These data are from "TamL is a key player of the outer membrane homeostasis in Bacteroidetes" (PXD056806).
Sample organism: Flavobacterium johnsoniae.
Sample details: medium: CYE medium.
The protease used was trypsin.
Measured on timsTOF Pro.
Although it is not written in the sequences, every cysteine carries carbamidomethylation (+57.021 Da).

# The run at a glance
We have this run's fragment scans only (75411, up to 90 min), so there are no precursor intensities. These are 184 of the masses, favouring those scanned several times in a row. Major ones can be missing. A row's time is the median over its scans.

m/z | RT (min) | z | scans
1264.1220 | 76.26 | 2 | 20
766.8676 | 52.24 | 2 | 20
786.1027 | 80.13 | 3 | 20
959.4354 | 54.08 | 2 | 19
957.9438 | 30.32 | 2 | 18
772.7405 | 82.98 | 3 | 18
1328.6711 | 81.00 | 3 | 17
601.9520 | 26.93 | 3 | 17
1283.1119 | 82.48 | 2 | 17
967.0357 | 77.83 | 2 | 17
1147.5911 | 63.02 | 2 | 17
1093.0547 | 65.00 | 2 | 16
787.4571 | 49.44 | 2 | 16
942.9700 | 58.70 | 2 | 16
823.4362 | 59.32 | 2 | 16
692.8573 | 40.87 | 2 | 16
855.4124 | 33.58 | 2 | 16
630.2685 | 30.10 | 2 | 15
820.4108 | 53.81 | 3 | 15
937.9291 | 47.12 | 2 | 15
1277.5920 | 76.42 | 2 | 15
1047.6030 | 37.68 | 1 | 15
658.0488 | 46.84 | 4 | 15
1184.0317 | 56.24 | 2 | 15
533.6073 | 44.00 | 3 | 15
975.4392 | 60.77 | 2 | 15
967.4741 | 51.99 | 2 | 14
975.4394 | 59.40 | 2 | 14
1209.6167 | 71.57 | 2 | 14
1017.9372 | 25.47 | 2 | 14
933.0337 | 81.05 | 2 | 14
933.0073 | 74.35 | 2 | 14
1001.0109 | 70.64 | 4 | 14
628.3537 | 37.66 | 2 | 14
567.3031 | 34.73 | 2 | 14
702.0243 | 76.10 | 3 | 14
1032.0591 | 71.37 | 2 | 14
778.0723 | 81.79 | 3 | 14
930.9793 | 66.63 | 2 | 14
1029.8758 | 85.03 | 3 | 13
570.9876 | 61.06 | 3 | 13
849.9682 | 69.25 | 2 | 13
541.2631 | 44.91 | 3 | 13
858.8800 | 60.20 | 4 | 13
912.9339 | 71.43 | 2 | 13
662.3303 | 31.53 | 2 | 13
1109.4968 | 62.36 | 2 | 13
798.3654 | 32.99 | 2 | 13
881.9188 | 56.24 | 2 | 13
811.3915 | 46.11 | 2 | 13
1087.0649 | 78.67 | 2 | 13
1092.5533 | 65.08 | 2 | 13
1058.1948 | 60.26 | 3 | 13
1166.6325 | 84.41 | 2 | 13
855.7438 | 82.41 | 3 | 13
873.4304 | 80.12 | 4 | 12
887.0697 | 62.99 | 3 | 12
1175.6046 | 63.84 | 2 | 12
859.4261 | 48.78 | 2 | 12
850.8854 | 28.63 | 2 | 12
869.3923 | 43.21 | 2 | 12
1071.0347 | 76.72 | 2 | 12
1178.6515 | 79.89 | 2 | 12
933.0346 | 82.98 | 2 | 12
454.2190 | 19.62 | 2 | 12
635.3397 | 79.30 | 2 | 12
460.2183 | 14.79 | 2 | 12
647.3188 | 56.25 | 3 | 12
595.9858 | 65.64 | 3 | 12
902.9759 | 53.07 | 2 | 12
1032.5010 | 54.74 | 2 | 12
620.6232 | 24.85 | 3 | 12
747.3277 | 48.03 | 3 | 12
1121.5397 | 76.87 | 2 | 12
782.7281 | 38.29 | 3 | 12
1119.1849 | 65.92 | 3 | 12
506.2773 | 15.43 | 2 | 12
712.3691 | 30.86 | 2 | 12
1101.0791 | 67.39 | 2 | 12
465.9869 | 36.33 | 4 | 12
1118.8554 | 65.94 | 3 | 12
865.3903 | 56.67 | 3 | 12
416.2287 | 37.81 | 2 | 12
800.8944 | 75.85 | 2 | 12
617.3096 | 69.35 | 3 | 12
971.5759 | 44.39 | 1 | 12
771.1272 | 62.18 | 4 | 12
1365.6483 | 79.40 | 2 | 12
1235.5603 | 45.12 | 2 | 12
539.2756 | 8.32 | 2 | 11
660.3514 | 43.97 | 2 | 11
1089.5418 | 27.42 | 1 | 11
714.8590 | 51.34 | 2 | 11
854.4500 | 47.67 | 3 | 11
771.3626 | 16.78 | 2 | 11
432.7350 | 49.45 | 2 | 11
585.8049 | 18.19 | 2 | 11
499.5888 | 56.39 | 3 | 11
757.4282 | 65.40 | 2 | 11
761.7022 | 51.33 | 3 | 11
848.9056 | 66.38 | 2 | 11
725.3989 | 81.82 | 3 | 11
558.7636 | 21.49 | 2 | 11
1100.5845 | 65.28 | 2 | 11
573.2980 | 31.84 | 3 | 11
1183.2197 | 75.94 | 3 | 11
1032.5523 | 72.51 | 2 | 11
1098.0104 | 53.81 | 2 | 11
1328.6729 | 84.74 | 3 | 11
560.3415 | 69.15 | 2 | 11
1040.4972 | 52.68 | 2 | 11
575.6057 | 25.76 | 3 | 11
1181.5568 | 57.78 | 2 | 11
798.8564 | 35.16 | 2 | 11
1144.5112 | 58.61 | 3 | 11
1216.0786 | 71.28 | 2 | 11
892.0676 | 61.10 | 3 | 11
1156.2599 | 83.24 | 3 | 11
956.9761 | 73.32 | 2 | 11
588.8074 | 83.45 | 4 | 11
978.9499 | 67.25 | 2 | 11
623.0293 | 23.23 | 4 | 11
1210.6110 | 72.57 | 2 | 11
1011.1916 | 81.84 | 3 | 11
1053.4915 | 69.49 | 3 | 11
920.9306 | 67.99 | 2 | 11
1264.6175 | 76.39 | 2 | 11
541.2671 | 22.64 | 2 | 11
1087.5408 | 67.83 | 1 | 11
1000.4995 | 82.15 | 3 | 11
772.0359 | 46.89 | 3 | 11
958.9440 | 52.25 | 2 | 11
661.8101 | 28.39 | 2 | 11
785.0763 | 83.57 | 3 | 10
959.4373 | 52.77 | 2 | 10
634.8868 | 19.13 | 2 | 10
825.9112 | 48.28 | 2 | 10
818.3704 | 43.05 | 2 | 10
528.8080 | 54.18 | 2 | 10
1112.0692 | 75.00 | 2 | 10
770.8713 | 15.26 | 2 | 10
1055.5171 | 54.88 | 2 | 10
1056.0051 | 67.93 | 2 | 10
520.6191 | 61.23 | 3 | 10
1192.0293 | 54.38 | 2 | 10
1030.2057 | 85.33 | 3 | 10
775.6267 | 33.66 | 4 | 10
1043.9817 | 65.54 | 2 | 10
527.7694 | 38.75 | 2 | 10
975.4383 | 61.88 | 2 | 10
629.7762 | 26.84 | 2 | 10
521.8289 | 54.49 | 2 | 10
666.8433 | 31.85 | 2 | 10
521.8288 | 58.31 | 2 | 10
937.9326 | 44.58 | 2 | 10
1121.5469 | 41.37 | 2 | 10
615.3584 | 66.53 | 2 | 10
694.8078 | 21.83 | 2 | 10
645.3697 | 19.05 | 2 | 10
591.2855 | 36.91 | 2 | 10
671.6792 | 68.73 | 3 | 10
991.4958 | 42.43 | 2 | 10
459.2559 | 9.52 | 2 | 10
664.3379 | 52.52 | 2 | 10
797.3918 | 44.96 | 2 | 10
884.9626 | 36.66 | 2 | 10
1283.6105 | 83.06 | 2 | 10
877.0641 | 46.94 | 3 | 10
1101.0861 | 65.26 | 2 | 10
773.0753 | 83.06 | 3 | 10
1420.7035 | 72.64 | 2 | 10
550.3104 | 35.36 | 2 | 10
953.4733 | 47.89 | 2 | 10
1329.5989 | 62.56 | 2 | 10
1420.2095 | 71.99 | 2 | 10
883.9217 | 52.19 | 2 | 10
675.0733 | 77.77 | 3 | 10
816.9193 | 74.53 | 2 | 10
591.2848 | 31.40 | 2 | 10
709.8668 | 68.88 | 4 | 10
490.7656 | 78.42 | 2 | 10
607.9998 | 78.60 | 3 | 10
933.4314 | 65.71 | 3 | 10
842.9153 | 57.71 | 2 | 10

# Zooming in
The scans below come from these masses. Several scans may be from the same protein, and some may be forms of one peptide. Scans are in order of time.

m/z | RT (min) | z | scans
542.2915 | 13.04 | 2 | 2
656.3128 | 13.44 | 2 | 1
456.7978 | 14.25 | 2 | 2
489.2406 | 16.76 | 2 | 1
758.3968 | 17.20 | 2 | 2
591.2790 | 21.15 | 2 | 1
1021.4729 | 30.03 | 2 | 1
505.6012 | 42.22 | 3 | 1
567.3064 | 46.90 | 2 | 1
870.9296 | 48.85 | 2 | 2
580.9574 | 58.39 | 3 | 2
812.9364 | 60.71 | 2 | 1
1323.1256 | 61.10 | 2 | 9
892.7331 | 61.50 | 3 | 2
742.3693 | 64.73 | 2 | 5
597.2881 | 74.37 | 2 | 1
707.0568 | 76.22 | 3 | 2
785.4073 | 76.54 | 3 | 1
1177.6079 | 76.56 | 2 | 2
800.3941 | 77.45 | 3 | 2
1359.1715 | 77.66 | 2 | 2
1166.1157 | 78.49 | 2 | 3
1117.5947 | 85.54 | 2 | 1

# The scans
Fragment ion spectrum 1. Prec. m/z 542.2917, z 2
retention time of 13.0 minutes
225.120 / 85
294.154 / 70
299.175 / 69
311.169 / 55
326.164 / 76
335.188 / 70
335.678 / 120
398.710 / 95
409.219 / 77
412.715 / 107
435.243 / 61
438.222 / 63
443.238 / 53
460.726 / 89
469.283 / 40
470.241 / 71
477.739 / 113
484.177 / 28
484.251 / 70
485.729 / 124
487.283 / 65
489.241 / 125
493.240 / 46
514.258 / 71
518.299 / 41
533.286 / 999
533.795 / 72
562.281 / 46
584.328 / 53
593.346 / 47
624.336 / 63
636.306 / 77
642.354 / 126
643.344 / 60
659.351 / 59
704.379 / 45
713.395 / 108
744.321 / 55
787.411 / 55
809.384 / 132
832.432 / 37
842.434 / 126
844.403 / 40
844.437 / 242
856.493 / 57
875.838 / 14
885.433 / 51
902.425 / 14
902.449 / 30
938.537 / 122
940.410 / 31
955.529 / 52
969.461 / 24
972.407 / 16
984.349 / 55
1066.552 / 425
Match: QLEAHGLTSK
Estimated confidence: almost certain
From: Lon protease (lon, A5FG89)
Matched peaks: 335.188 is y3, 642.354 is y6, 713.395 is y7, 842.434 is y8, 955.529 is y9, 636.306 is b6, 487.283 is y5-H2O, 624.336 is y6-H2O, 412.715 is y8-H2O 2+, 225.120 is b2-NH3, 832.432 is b8-H2O, 460.726 is b9-NH3 2+, 533.286 is precursor-H2O 2+, 409.219 is internal-HGLT

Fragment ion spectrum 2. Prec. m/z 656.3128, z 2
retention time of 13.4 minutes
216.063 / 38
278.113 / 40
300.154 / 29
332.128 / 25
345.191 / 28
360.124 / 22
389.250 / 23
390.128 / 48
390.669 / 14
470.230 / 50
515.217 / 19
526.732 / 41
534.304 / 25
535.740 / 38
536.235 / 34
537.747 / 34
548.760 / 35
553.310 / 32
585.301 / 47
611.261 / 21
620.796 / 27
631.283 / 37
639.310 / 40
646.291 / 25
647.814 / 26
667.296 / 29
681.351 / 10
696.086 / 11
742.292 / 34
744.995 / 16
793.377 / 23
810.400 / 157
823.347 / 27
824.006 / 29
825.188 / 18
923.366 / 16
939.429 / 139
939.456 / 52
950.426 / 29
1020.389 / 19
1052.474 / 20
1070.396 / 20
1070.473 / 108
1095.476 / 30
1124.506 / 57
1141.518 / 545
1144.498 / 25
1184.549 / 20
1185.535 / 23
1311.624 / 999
Match: AVAMEEEYNKK
Estimated confidence: almost certain
From: Lon protease (lon, A5FG89)
Matched peaks: 389.250 is y3, 681.351 is y5, 810.400 is y6, 939.429 is y7, 470.230 is y7 2+, 1070.473 is y8, 535.740 is y8 2+, 1141.518 is y9, 620.796 is y10 2+, 631.283 is b6, 923.366 is b8, 534.304 is y4-H2O, 793.377 is y6-NH3, 1052.474 is y8-H2O, 526.732 is y8-H2O 2+, 1124.506 is y9-NH3, 1020.389 is b9-NH3, 647.814 is precursor-NH3 2+, 1311.624 is precursor, 278.113 is internal-YN, 332.128 is internal-AME

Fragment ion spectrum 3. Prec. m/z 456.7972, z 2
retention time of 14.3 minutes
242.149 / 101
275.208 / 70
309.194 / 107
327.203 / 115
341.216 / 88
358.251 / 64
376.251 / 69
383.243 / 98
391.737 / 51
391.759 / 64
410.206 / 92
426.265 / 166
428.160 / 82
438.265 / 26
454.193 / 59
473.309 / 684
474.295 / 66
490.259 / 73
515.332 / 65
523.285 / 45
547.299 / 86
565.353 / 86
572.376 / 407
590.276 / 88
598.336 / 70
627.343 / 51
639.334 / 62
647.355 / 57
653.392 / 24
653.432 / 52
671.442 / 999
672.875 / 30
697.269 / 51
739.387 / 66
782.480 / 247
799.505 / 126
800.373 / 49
Match: IQVVPTKK
Estimated confidence: almost certain
From: Malate dehydrogenase (Oxaloacetate-decarboxylating) (NADP(+))., Phosphate acetyltransferase (Fjoh_1651, A5FJD9)
Matched peaks: 275.208 is y2, 376.251 is y3, 473.309 is y4, 572.376 is y5, 671.442 is y6, 799.505 is y7, 242.149 is b2, 341.216 is b3, 358.251 is y3-H2O, 653.432 is y6-H2O, 782.480 is y7-NH3, 391.737 is y7-NH3 2+, 327.203 is internal-QVV

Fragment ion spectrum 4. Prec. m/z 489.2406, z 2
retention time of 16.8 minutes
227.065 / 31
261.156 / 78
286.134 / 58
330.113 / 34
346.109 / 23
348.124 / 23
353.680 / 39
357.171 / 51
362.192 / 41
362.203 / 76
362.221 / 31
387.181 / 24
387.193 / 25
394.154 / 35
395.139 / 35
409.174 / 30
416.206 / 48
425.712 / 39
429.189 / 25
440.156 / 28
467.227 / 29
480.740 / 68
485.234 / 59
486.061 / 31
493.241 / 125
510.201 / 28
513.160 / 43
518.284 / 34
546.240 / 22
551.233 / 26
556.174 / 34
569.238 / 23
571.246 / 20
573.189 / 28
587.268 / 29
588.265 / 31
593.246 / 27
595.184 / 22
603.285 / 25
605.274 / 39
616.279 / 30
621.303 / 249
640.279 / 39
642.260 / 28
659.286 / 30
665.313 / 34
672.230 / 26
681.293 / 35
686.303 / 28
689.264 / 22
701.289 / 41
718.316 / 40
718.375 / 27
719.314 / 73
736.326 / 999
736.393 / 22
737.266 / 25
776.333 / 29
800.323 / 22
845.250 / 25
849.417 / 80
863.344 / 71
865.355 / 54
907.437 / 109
Match: AGLDQMTNK
Estimated confidence: almost certain
From: SusC-like TonB-dependent receptor (Fjoh_2043, A5FI95)
Matched peaks: 261.156 is y2, 362.203 is y3, 493.241 is y4, 621.303 is y5, 736.326 is y6, 849.417 is y7, 357.171 is b4, 485.234 is b5, 616.279 is b6, 603.285 is y5-H2O, 718.316 is y6-H2O, 719.314 is y6-NH3, 416.206 is y7-H2O 2+, 467.227 is b5-H2O

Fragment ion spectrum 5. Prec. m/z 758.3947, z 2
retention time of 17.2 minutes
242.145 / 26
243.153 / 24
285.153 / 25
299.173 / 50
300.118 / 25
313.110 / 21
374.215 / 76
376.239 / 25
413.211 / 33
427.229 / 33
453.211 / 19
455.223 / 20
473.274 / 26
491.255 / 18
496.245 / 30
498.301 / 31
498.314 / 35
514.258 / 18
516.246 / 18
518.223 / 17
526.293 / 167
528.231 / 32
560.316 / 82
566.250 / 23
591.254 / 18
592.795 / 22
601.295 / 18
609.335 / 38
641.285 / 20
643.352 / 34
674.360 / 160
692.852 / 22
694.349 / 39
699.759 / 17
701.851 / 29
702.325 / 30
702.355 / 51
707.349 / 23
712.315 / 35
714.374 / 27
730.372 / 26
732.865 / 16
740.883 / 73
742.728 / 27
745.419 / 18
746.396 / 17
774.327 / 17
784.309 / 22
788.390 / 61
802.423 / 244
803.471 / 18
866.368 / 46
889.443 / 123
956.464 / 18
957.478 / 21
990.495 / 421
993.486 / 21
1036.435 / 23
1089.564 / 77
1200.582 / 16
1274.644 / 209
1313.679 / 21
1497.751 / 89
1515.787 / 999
Match: IQGQVTSGANSVAQR
Estimated confidence: almost certain
From: Aminotransferase (SAMN05444388_101160, A0A1M5FXS2)
Matched peaks: 374.215 is y3, 473.274 is y4, 560.316 is y5, 674.360 is y6, 802.423 is y8, 889.443 is y9, 990.495 is y10, 1089.564 is y11, 1274.644 is y13, 701.851 is y14 2+, 299.173 is b3, 427.229 is b4, 526.293 is b5, 714.374 is b7, 956.464 is b10, 1200.582 is y12-NH3, 692.852 is y14-H2O 2+, 609.335 is b6-H2O, 498.301 is a5, 1515.787 is precursor, 285.153 is internal-GQV, 413.211 is internal-QGQV

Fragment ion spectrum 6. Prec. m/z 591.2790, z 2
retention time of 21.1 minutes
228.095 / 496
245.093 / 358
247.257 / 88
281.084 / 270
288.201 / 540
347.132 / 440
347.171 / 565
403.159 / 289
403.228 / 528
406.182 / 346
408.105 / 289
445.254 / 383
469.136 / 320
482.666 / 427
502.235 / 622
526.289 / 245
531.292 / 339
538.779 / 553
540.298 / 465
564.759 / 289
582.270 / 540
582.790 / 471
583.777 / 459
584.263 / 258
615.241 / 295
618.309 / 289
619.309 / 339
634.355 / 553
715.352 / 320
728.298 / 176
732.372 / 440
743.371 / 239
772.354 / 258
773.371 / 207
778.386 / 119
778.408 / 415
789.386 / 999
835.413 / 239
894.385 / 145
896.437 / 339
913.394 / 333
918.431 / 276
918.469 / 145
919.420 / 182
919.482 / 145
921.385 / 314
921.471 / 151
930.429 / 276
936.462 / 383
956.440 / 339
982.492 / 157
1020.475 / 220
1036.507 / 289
Match: GSTFGNSQDLR
Estimated confidence: almost certain
From: Putative ABC transport system permease protein (SAMN05444388_102635, A0A1M6WIT4)
Matched peaks: 288.201 is y2, 403.228 is y3, 531.292 is y4, 618.309 is y5, 732.372 is y6, 789.386 is y7, 936.462 is y8, 772.354 is y7-NH3, 918.431 is y8-H2O, 919.420 is y8-NH3, 1020.475 is y9-NH3, 228.095 is b3-H2O, 582.270 is precursor-H2O 2+

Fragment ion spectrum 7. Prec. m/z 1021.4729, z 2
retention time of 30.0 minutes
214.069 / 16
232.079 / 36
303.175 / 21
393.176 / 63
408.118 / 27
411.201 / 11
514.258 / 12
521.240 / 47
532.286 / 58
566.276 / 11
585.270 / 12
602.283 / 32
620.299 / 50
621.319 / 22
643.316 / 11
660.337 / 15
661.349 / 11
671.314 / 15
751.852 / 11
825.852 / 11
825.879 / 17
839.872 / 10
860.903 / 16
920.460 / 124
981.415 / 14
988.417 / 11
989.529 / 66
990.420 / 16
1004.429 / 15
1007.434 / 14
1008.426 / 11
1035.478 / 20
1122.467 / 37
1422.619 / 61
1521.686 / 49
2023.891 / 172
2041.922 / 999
Match: ASYAQVGNDTDPYQTQQR
Estimated confidence: highly likely
From: SusC-like TonB-dependent receptor (Fjoh_2043, A5FI95)
Matched peaks: 303.175 is y2, 532.286 is y4, 660.337 is y5, 920.460 is y7, 1035.478 is y8, 1422.619 is y12, 1521.686 is y13, 860.903 is y15 2+, 393.176 is b4, 521.240 is b5, 620.299 is b6, 1007.434 is b10, 1122.467 is b11, 643.316 is y5-NH3, 602.283 is b6-H2O, 990.420 is b10-NH3, 2041.922 is precursor

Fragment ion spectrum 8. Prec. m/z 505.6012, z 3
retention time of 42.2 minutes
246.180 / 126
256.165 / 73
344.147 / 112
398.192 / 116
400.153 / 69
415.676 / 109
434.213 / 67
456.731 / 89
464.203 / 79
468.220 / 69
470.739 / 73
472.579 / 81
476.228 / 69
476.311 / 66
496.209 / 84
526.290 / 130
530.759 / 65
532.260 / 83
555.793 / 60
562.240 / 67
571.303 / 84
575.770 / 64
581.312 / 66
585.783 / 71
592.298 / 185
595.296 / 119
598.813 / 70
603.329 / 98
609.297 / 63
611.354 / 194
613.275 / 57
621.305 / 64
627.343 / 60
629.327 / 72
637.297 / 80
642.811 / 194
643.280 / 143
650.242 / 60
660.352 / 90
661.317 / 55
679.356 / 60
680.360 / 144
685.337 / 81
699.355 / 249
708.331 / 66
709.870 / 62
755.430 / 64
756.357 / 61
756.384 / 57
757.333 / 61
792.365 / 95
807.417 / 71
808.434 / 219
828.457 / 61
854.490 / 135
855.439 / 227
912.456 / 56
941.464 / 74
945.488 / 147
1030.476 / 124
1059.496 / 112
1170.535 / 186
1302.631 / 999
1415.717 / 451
Match: VLDKDHFGLDEVK
Estimated confidence: almost certain
From: Lon protease (lon, A5FG89)
Matched peaks: 246.180 is y2, 603.329 is y5, 660.352 is y6, 807.417 is y7, 1059.496 is y9, 1302.631 is y11, 1415.717 is y12, 472.579 is y12 3+, 571.303 is b5, 855.439 is b7, 912.456 is b8, 456.731 is b8 2+, 585.783 is y10-NH3 2+, 642.811 is y11-H2O 2+, 699.355 is y12-H2O 2+, 496.209 is internal-DKDH

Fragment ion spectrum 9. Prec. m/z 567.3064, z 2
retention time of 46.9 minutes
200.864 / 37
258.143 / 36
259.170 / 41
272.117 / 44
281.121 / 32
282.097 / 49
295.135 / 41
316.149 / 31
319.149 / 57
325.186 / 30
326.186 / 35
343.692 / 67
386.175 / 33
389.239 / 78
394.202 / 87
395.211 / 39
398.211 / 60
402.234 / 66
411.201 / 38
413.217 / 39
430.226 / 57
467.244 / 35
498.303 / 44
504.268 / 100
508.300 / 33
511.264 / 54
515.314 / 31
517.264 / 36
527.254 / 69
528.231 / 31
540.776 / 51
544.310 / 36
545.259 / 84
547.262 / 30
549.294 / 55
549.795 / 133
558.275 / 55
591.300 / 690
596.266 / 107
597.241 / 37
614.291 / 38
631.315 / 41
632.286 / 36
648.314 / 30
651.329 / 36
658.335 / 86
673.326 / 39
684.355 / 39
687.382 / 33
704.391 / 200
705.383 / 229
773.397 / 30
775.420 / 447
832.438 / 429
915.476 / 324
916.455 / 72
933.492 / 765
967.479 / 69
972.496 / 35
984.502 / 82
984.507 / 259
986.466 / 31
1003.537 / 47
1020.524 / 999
Match: ISTGALSDLEK
Estimated confidence: almost certain
From: ATP-dependent zinc metalloprotease FtsH (ftsH, A5FGN4)
Matched peaks: 389.239 is y3, 504.268 is y4, 591.300 is y5, 704.391 is y6, 775.420 is y7, 832.438 is y8, 933.492 is y9, 467.244 is y9 2+, 1020.524 is y10, 430.226 is b5, 258.143 is y2-H2O, 343.692 is y6-H2O 2+, 915.476 is y9-H2O, 916.455 is y9-NH3, 402.234 is a5, 316.149 is internal-LSD

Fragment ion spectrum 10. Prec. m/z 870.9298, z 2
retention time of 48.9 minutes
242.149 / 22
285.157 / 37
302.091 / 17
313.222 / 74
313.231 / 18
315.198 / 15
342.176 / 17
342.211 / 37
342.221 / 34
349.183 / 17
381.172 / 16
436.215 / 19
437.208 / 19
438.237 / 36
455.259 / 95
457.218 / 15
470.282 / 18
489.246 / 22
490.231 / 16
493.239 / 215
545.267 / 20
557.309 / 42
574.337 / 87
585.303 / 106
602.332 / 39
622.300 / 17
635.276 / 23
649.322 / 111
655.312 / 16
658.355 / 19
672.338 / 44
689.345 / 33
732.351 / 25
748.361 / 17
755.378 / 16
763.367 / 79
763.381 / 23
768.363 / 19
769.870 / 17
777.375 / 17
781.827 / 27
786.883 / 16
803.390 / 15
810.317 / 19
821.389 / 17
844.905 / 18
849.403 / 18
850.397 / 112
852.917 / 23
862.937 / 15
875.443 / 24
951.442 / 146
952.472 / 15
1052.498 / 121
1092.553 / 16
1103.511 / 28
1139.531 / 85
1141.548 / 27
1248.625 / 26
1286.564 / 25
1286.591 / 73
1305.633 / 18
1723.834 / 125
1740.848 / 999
Match: VAGLNFSTTSNGVGSSSR
Estimated confidence: almost certain
From: SusC-like TonB-dependent receptor (Fjoh_2043, A5FI95)
Matched peaks: 349.183 is y3, 436.215 is y4, 493.239 is y5, 649.322 is y7, 763.367 is y8, 850.397 is y9, 951.442 is y10, 1052.498 is y11, 1139.531 is y12, 1286.591 is y13, 821.389 is y17 2+, 455.259 is b5, 602.332 is b6, 1092.553 is b11, 1248.625 is b13, 1305.633 is b14, 748.361 is y15-H2O 2+, 777.375 is y16-NH3 2+, 438.237 is b5-NH3, 585.303 is b6-NH3, 672.338 is b7-NH3, 574.337 is a6, 1740.848 is precursor, 242.149 is internal-AGL, 285.157 is internal-GLN

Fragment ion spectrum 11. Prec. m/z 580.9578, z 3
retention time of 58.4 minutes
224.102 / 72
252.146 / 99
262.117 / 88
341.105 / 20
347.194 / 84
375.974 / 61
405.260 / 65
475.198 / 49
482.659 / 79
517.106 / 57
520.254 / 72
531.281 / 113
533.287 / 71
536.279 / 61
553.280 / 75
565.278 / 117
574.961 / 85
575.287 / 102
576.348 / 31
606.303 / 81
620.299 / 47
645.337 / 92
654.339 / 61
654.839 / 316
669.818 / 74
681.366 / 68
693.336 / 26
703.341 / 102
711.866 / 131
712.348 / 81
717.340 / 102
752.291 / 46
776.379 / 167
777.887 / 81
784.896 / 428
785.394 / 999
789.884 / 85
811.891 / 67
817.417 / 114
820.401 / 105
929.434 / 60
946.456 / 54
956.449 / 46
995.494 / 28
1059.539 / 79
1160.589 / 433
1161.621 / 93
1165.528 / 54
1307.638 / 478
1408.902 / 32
Match: TAFNFTLEHFEKEK
Estimated confidence: almost certain
From: Permease YjgP/YjgQ family protein (Fjoh_0044, A5FNY9)
Matched peaks: 533.287 is y4, 817.417 is y6, 946.456 is y7, 1059.539 is y8, 1160.589 is y9, 1307.638 is y10, 654.339 is y10 2+, 784.896 is y12 2+, 820.401 is y13 2+, 929.434 is y7-NH3, 645.337 is y10-H2O 2+, 776.379 is y12-NH3 2+, 811.891 is y13-NH3 2+, 574.961 is precursor-H2O 3+, 575.287 is precursor-NH3 3+

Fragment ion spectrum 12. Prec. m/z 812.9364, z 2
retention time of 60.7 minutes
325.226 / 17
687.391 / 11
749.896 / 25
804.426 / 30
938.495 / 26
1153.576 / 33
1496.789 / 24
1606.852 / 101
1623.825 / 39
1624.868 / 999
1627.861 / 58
Match: KPVFSQSLESFTVR
Estimated confidence: highly likely
From: Histidine kinase (SAMN05444388_104356, A0A1M5MYL3)
Matched peaks: 938.495 is y8, 1153.576 is y10, 1496.789 is y13, 325.226 is b3, 687.391 is b6, 804.426 is precursor-NH3 2+

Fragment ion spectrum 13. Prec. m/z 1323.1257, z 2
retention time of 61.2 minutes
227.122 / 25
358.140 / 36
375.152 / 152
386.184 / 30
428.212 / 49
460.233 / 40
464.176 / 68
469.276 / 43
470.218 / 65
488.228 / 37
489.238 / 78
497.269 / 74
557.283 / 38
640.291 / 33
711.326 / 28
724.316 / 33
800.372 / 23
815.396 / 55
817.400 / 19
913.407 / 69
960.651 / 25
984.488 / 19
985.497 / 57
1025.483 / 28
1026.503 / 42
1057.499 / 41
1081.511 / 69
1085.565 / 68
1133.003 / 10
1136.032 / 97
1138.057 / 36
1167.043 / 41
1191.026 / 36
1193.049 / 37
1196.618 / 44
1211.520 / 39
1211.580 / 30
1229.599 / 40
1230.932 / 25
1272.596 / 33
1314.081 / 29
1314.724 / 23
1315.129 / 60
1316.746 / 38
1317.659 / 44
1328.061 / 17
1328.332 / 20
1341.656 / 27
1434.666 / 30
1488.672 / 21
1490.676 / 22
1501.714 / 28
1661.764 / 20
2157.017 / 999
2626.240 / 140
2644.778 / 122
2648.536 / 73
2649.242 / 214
Match: not identified
Some peaks fit a peptide that may have been co-isolated: TSADIPQTGITADYGQINSAYNDTK (2+), giving 375.152 is b4, 640.291 is y5, 711.326 is y6, 1025.483 is y9, 1434.666 is b14, 2157.017 is y20

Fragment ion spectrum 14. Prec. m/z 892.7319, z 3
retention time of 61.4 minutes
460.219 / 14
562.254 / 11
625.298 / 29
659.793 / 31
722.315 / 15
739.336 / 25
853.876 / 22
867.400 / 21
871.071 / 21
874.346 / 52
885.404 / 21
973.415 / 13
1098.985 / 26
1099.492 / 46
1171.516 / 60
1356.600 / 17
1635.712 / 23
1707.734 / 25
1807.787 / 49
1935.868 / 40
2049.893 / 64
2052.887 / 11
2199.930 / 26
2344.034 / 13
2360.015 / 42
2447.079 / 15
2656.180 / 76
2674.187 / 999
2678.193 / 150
Match: not identified
Some peaks fit a peptide that may have been co-isolated: LGGSYFNQTASTEFPTVGGHDAM(+15.99)DR (3+), giving 625.298 is b6, 739.336 is b7, 867.400 is b8, 874.346 is y8, 973.415 is y9, 1171.516 is y11, 1356.600 is b13, 1635.712 is y15, 1807.787 is y17, 2049.893 is y19, 2360.015 is y21

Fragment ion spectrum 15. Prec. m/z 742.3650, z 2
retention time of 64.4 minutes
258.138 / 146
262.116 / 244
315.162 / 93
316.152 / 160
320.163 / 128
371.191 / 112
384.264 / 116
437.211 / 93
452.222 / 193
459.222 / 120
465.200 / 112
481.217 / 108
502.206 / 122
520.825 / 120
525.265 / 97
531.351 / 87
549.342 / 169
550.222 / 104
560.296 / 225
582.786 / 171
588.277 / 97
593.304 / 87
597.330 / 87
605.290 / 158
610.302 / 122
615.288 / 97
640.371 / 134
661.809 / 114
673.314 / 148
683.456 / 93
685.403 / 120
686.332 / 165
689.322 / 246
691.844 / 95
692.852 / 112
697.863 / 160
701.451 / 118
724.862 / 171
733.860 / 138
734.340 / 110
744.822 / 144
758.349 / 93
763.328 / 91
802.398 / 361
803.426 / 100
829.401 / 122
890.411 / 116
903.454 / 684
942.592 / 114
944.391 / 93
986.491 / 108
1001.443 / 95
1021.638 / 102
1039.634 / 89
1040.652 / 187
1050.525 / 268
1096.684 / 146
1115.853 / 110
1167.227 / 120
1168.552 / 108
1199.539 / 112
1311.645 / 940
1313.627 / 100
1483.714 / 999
Compared with scan 11, the neutral mass is about 257.14 Da lighter. Shifted by that mass, divided by the ion's charge: that scan's y7 to 689.322 (y5 here), y8 to 802.398 (y6 here), y9 to 903.454 (y7 here), y10 to 1050.525 (y8 here), y13 2+ to 691.844 (y11 2+ here).
Match: TAFNFTLEHFEK
Estimated confidence: almost certain
From: Permease YjgP/YjgQ family protein (Fjoh_0044, A5FNY9)
Matched peaks: 689.322 is y5, 802.398 is y6, 903.454 is y7, 1050.525 is y8, 582.786 is y9 2+, 1311.645 is y10, 691.844 is y11 2+, 320.163 is b3, 733.860 is precursor-NH3 2+, 1483.714 is precursor

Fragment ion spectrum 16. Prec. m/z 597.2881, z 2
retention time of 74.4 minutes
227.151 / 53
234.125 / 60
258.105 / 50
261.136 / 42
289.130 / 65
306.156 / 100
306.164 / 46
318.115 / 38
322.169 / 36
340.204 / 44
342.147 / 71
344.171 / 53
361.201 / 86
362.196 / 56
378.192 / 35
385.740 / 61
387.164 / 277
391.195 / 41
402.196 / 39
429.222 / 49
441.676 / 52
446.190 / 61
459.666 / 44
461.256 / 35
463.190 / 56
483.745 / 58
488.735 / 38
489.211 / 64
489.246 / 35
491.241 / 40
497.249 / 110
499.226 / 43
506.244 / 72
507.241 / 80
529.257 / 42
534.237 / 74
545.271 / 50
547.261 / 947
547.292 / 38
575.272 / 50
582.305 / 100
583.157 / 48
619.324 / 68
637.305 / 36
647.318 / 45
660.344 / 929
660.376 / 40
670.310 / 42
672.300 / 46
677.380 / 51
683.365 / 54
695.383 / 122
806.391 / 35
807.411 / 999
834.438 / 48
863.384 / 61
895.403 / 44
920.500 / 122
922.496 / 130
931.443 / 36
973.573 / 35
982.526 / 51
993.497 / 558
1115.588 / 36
Match: AEWFIGEWR
Estimated confidence: almost certain
From: Hypothetical lipoprotein (Fjoh_2286, A5FHL3)
Matched peaks: 361.201 is y2, 547.261 is y4, 660.344 is y5, 807.411 is y6, 993.497 is y7, 497.249 is y7 2+, 387.164 is b3, 534.237 is b4, 647.318 is b5, 344.171 is y2-NH3, 529.257 is y4-H2O, 488.735 is y7-NH3 2+, 619.324 is a5

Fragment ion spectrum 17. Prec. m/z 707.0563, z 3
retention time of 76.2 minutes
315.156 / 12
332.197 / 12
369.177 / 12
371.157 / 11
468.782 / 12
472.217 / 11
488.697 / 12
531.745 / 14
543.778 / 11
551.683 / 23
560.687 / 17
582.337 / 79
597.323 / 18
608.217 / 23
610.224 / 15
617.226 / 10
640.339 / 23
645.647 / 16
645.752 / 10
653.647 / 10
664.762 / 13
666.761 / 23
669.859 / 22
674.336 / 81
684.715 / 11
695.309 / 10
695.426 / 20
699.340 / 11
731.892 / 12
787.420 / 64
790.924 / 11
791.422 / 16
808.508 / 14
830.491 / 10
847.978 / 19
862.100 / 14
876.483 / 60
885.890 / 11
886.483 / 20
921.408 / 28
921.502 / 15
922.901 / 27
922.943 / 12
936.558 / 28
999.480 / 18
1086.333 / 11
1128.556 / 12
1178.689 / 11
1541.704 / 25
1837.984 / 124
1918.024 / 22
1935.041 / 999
Match: AIPSGIEICEIQLLHLANK
Estimated confidence: almost certain
From: RNA helicase (SAMN05444388_105149, A0A1M7BQJ1)
Matched peaks: 332.197 is y3, 582.337 is y5, 695.426 is y6, 808.508 is y7, 936.558 is y8, 468.782 is y8 2+, 1178.689 is y10, 669.859 is y11 2+, 790.924 is y13 2+, 1837.984 is y16, 1935.041 is y17, 1918.024 is y17-NH3, 921.502 is b17-NH3 2+, 597.323 is internal-PSGIEI, 791.422 is y13 2+ M+1

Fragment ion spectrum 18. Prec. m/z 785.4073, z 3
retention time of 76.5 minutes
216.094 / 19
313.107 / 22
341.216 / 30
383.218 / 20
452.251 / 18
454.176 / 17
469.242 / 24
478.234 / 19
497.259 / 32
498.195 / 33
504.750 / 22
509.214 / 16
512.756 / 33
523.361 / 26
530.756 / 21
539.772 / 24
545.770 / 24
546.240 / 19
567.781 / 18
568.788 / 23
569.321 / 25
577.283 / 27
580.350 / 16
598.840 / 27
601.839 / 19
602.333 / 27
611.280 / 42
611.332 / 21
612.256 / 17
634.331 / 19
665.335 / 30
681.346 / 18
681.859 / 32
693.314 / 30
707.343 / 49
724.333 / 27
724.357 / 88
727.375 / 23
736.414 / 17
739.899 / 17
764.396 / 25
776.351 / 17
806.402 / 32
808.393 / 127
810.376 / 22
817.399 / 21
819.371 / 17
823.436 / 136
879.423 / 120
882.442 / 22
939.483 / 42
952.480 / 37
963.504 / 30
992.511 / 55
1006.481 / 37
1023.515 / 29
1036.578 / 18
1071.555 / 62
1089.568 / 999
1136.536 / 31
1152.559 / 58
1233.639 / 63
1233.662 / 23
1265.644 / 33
Match: DPNGNIIVNSAGIPLATNGFDVR
Estimated confidence: almost certain
From: SusC-like TonB-dependent receptor (Fjoh_2043, A5FI95)
Matched peaks: 707.343 is y6, 808.393 is y7, 879.423 is y8, 992.511 is y9, 1089.568 is y10, 601.839 is y11 2+, 1071.555 is y21 2+, 498.195 is b5, 611.280 is b6, 724.357 is b7, 823.436 is b8, 1152.559 is b12, 1265.644 is b13, 806.402 is b8-NH3, 1006.481 is b10-H2O, 341.216 is internal-NII

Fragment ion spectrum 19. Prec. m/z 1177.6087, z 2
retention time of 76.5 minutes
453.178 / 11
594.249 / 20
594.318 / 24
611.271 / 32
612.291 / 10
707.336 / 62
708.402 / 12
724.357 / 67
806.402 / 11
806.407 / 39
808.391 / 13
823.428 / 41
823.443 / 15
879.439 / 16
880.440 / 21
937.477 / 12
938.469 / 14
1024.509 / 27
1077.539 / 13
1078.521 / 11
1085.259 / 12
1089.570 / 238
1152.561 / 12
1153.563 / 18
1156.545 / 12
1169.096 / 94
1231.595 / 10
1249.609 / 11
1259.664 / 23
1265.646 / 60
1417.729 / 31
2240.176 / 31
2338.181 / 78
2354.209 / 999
The same neutral mass as scan 18, in a different charge state and at about the same time. The peaks in common include that scan's b7, b8, b12, b13, y6, y7, y8 and y10.
Match: DPNGNIIVNSAGIPLATNGFDVR
Estimated confidence: almost certain
From: SusC-like TonB-dependent receptor (Fjoh_2043, A5FI95)
Matched peaks: 707.336 is y6, 808.391 is y7, 879.439 is y8, 1089.570 is y10, 1259.664 is y12, 1417.729 is y14, 611.271 is b6, 724.357 is b7, 823.428 is b8, 937.477 is b9, 1024.509 is b10, 1152.561 is b12, 1265.646 is b13, 594.249 is b6-NH3, 806.402 is b8-NH3, 1077.539 is b11-H2O, 1078.521 is b11-NH3, 1169.096 is precursor-NH3 2+, 2354.209 is precursor

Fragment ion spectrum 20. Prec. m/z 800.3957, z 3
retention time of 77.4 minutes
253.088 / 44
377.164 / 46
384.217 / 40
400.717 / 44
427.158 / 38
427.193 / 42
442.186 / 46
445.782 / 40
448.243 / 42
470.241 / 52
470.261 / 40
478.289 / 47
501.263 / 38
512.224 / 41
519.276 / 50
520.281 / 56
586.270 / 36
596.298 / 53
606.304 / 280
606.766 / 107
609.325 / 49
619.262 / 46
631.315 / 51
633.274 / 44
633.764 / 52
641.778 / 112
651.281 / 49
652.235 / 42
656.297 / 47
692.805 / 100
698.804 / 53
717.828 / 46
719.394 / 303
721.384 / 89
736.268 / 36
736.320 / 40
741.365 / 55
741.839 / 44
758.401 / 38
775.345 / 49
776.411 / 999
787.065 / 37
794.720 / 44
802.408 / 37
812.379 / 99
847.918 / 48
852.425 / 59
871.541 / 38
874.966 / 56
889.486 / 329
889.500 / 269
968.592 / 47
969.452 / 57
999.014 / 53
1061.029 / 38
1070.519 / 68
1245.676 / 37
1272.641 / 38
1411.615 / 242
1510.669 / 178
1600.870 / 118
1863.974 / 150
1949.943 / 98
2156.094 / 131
Match: DQYEDFKDLGAEVIGISADSVK
Estimated confidence: almost certain
From: thioredoxin-dependent peroxiredoxin (Fjoh_0267, A5FNA8)
Matched peaks: 448.243 is y4, 519.276 is y5, 606.304 is y6, 719.394 is y7, 776.411 is y8, 889.500 is y9, 1245.676 is y13, 874.966 is y17 2+, 1863.974 is y18, 2156.094 is y20, 641.778 is b11 2+, 1411.615 is b12, 1510.669 is b13, 812.379 is b14 2+, 501.263 is y5-H2O, 758.401 is y8-H2O, 633.274 is b11-NH3 2+, 794.720 is precursor-NH3 3+

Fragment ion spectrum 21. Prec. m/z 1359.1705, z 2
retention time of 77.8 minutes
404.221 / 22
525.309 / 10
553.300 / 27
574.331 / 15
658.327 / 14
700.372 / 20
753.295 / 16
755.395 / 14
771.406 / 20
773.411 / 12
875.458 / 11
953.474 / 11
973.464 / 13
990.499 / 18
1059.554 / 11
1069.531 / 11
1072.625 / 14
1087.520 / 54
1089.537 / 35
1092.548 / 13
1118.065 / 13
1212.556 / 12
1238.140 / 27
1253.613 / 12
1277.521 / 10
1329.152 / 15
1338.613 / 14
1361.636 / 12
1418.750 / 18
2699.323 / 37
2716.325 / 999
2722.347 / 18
Match: ENPIVFAMANPNPEIDYNLAVQTR selected as M+1
Estimated confidence: highly likely
Matched peaks: 404.221 is y3, 574.331 is y5, 1418.750 is y12, 553.300 is b5, 700.372 is b6, 771.406 is b7, 973.464 is b9, 1087.520 is b10, 1069.531 is b10-H2O

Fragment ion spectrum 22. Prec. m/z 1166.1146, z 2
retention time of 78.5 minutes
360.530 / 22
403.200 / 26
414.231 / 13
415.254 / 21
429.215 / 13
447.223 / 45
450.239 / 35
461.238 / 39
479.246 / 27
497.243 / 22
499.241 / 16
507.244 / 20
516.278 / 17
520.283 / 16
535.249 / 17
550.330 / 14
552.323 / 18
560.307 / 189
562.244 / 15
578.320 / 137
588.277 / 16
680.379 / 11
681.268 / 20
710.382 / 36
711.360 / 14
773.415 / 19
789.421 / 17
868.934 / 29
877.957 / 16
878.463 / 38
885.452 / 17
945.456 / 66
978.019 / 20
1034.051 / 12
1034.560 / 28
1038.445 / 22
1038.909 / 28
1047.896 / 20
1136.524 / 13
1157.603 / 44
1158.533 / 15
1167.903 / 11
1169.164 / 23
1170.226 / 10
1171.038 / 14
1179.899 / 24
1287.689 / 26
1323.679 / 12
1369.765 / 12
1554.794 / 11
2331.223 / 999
Match: YTITVPNQSAVLVFSYVGSASK
Estimated confidence: highly likely
From: SusC-like TonB-dependent receptor (Fjoh_2043, A5FI95)
Matched peaks: 711.360 is y7, 945.456 is y9, 1157.603 is y11, 1034.051 is y20 2+, 479.246 is b4, 578.320 is b5, 789.421 is b7, 1287.689 is b12, 868.934 is y17-NH3 2+, 461.238 is b4-H2O, 560.307 is b5-H2O, 415.254 is internal-TITV, 1034.560 is y20 2+ M+1

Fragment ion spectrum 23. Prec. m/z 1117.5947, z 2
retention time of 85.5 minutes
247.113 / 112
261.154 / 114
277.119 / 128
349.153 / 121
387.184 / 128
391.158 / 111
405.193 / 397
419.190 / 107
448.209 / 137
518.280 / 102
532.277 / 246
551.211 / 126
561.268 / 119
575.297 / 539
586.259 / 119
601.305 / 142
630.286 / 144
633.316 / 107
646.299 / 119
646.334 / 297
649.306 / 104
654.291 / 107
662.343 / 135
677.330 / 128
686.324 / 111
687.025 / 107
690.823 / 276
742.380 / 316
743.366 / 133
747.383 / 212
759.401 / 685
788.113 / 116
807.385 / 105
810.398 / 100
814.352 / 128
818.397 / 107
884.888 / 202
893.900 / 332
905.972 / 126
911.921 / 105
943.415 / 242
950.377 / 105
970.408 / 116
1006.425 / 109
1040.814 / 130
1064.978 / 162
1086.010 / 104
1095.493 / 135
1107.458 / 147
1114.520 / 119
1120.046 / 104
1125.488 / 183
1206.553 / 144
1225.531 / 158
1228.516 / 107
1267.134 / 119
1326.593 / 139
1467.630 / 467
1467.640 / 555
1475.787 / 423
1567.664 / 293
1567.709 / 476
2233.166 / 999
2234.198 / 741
Match: GVDFINIPTTLLSMVDASVGGK
Estimated confidence: about even
From: 3-dehydroquinate synthase (SAMN05444388_11541, A0A1M5UYG7), if the peptide is right
Matched peaks: 261.154 is y3, 633.316 is y7, 419.190 is b4, 532.277 is b5, 759.401 is b7, 742.380 is b7-NH3
Likely also present: VGYQFNDNWTVGGEFAVSSSNDETTAGIEEK (3+), giving 518.280 is y4, 575.297 is y5, 646.334 is y6, 747.383 is y7, 1467.640 is y14, 1567.664 is b14

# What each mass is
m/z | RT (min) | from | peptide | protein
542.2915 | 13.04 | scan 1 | QLEAHGLTSK | lon
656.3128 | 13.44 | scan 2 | AVAMEEEYNKK | lon
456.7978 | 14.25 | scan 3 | IQVVPTKK | Malate dehydrogenase (Oxaloacetate-decarboxylating) (NADP(+))., Phosphate acetyltransferase (A5FJD9)
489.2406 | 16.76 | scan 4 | AGLDQMTNK | SusC-like TonB-dependent receptor (A5FI95)
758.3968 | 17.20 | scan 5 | IQGQVTSGANSVAQR | Aminotransferase (A0A1M5FXS2)
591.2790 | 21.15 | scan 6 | GSTFGNSQDLR | Putative ABC transport system permease protein (A0A1M6WIT4)
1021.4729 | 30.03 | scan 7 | ASYAQVGNDTDPYQTQQR | SusC-like TonB-dependent receptor (A5FI95)
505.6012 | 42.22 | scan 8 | VLDKDHFGLDEVK | lon
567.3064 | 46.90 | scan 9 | ISTGALSDLEK | ftsH
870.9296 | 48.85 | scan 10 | VAGLNFSTTSNGVGSSSR | SusC-like TonB-dependent receptor (A5FI95)
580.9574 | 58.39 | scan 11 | TAFNFTLEHFEKEK | Permease YjgP/YjgQ family protein (A5FNY9)
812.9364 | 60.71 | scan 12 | KPVFSQSLESFTVR | Histidine kinase (A0A1M5MYL3)
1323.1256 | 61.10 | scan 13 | unlabelled | -
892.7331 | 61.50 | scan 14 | unlabelled | -
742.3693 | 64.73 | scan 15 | TAFNFTLEHFEK | Permease YjgP/YjgQ family protein (A5FNY9)
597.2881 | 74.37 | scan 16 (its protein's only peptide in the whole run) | AEWFIGEWR | Hypothetical lipoprotein (A5FHL3) (rests on one peptide)
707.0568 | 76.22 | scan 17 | AIPSGIEICEIQLLHLANK | RNA helicase (A0A1M7BQJ1)
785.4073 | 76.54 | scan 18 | DPNGNIIVNSAGIPLATNGFDVR | SusC-like TonB-dependent receptor (A5FI95)
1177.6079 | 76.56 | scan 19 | DPNGNIIVNSAGIPLATNGFDVR | SusC-like TonB-dependent receptor (A5FI95)
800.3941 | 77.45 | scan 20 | DQYEDFKDLGAEVIGISADSVK | thioredoxin-dependent peroxiredoxin (A5FNA8)
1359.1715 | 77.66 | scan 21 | ENPIVFAMANPNPEIDYNLAVQTR selected as M+1 | -
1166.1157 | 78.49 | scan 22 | YTITVPNQSAVLVFSYVGSASK | SusC-like TonB-dependent receptor (A5FI95)
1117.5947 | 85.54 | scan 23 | GVDFINIPTTLLSMVDASVGGK (uncertain) | 3-dehydroquinate synthase (A0A1M5UYG7), if the peptide is right

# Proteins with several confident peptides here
- Scans 1, 2 and 8: 3 peptides of Lon protease (lon, A5FG89). These scans cover residues 353-365, 545-554 and 593-603 of its 817 residues.
- Scans 4, 7, 10, 18, 19 and 22: 5 peptides of SusC-like TonB-dependent receptor (Fjoh_2043, A5FI95). These scans cover residues 61-82, 148-165, 494-502, 655-672 and 824-846 of its 1028 residues.
- Scans 11 and 15: 2 peptides of Permease YjgP/YjgQ family protein (Fjoh_0044, A5FNY9). These scans cover residues 174-187 of its 362 residues.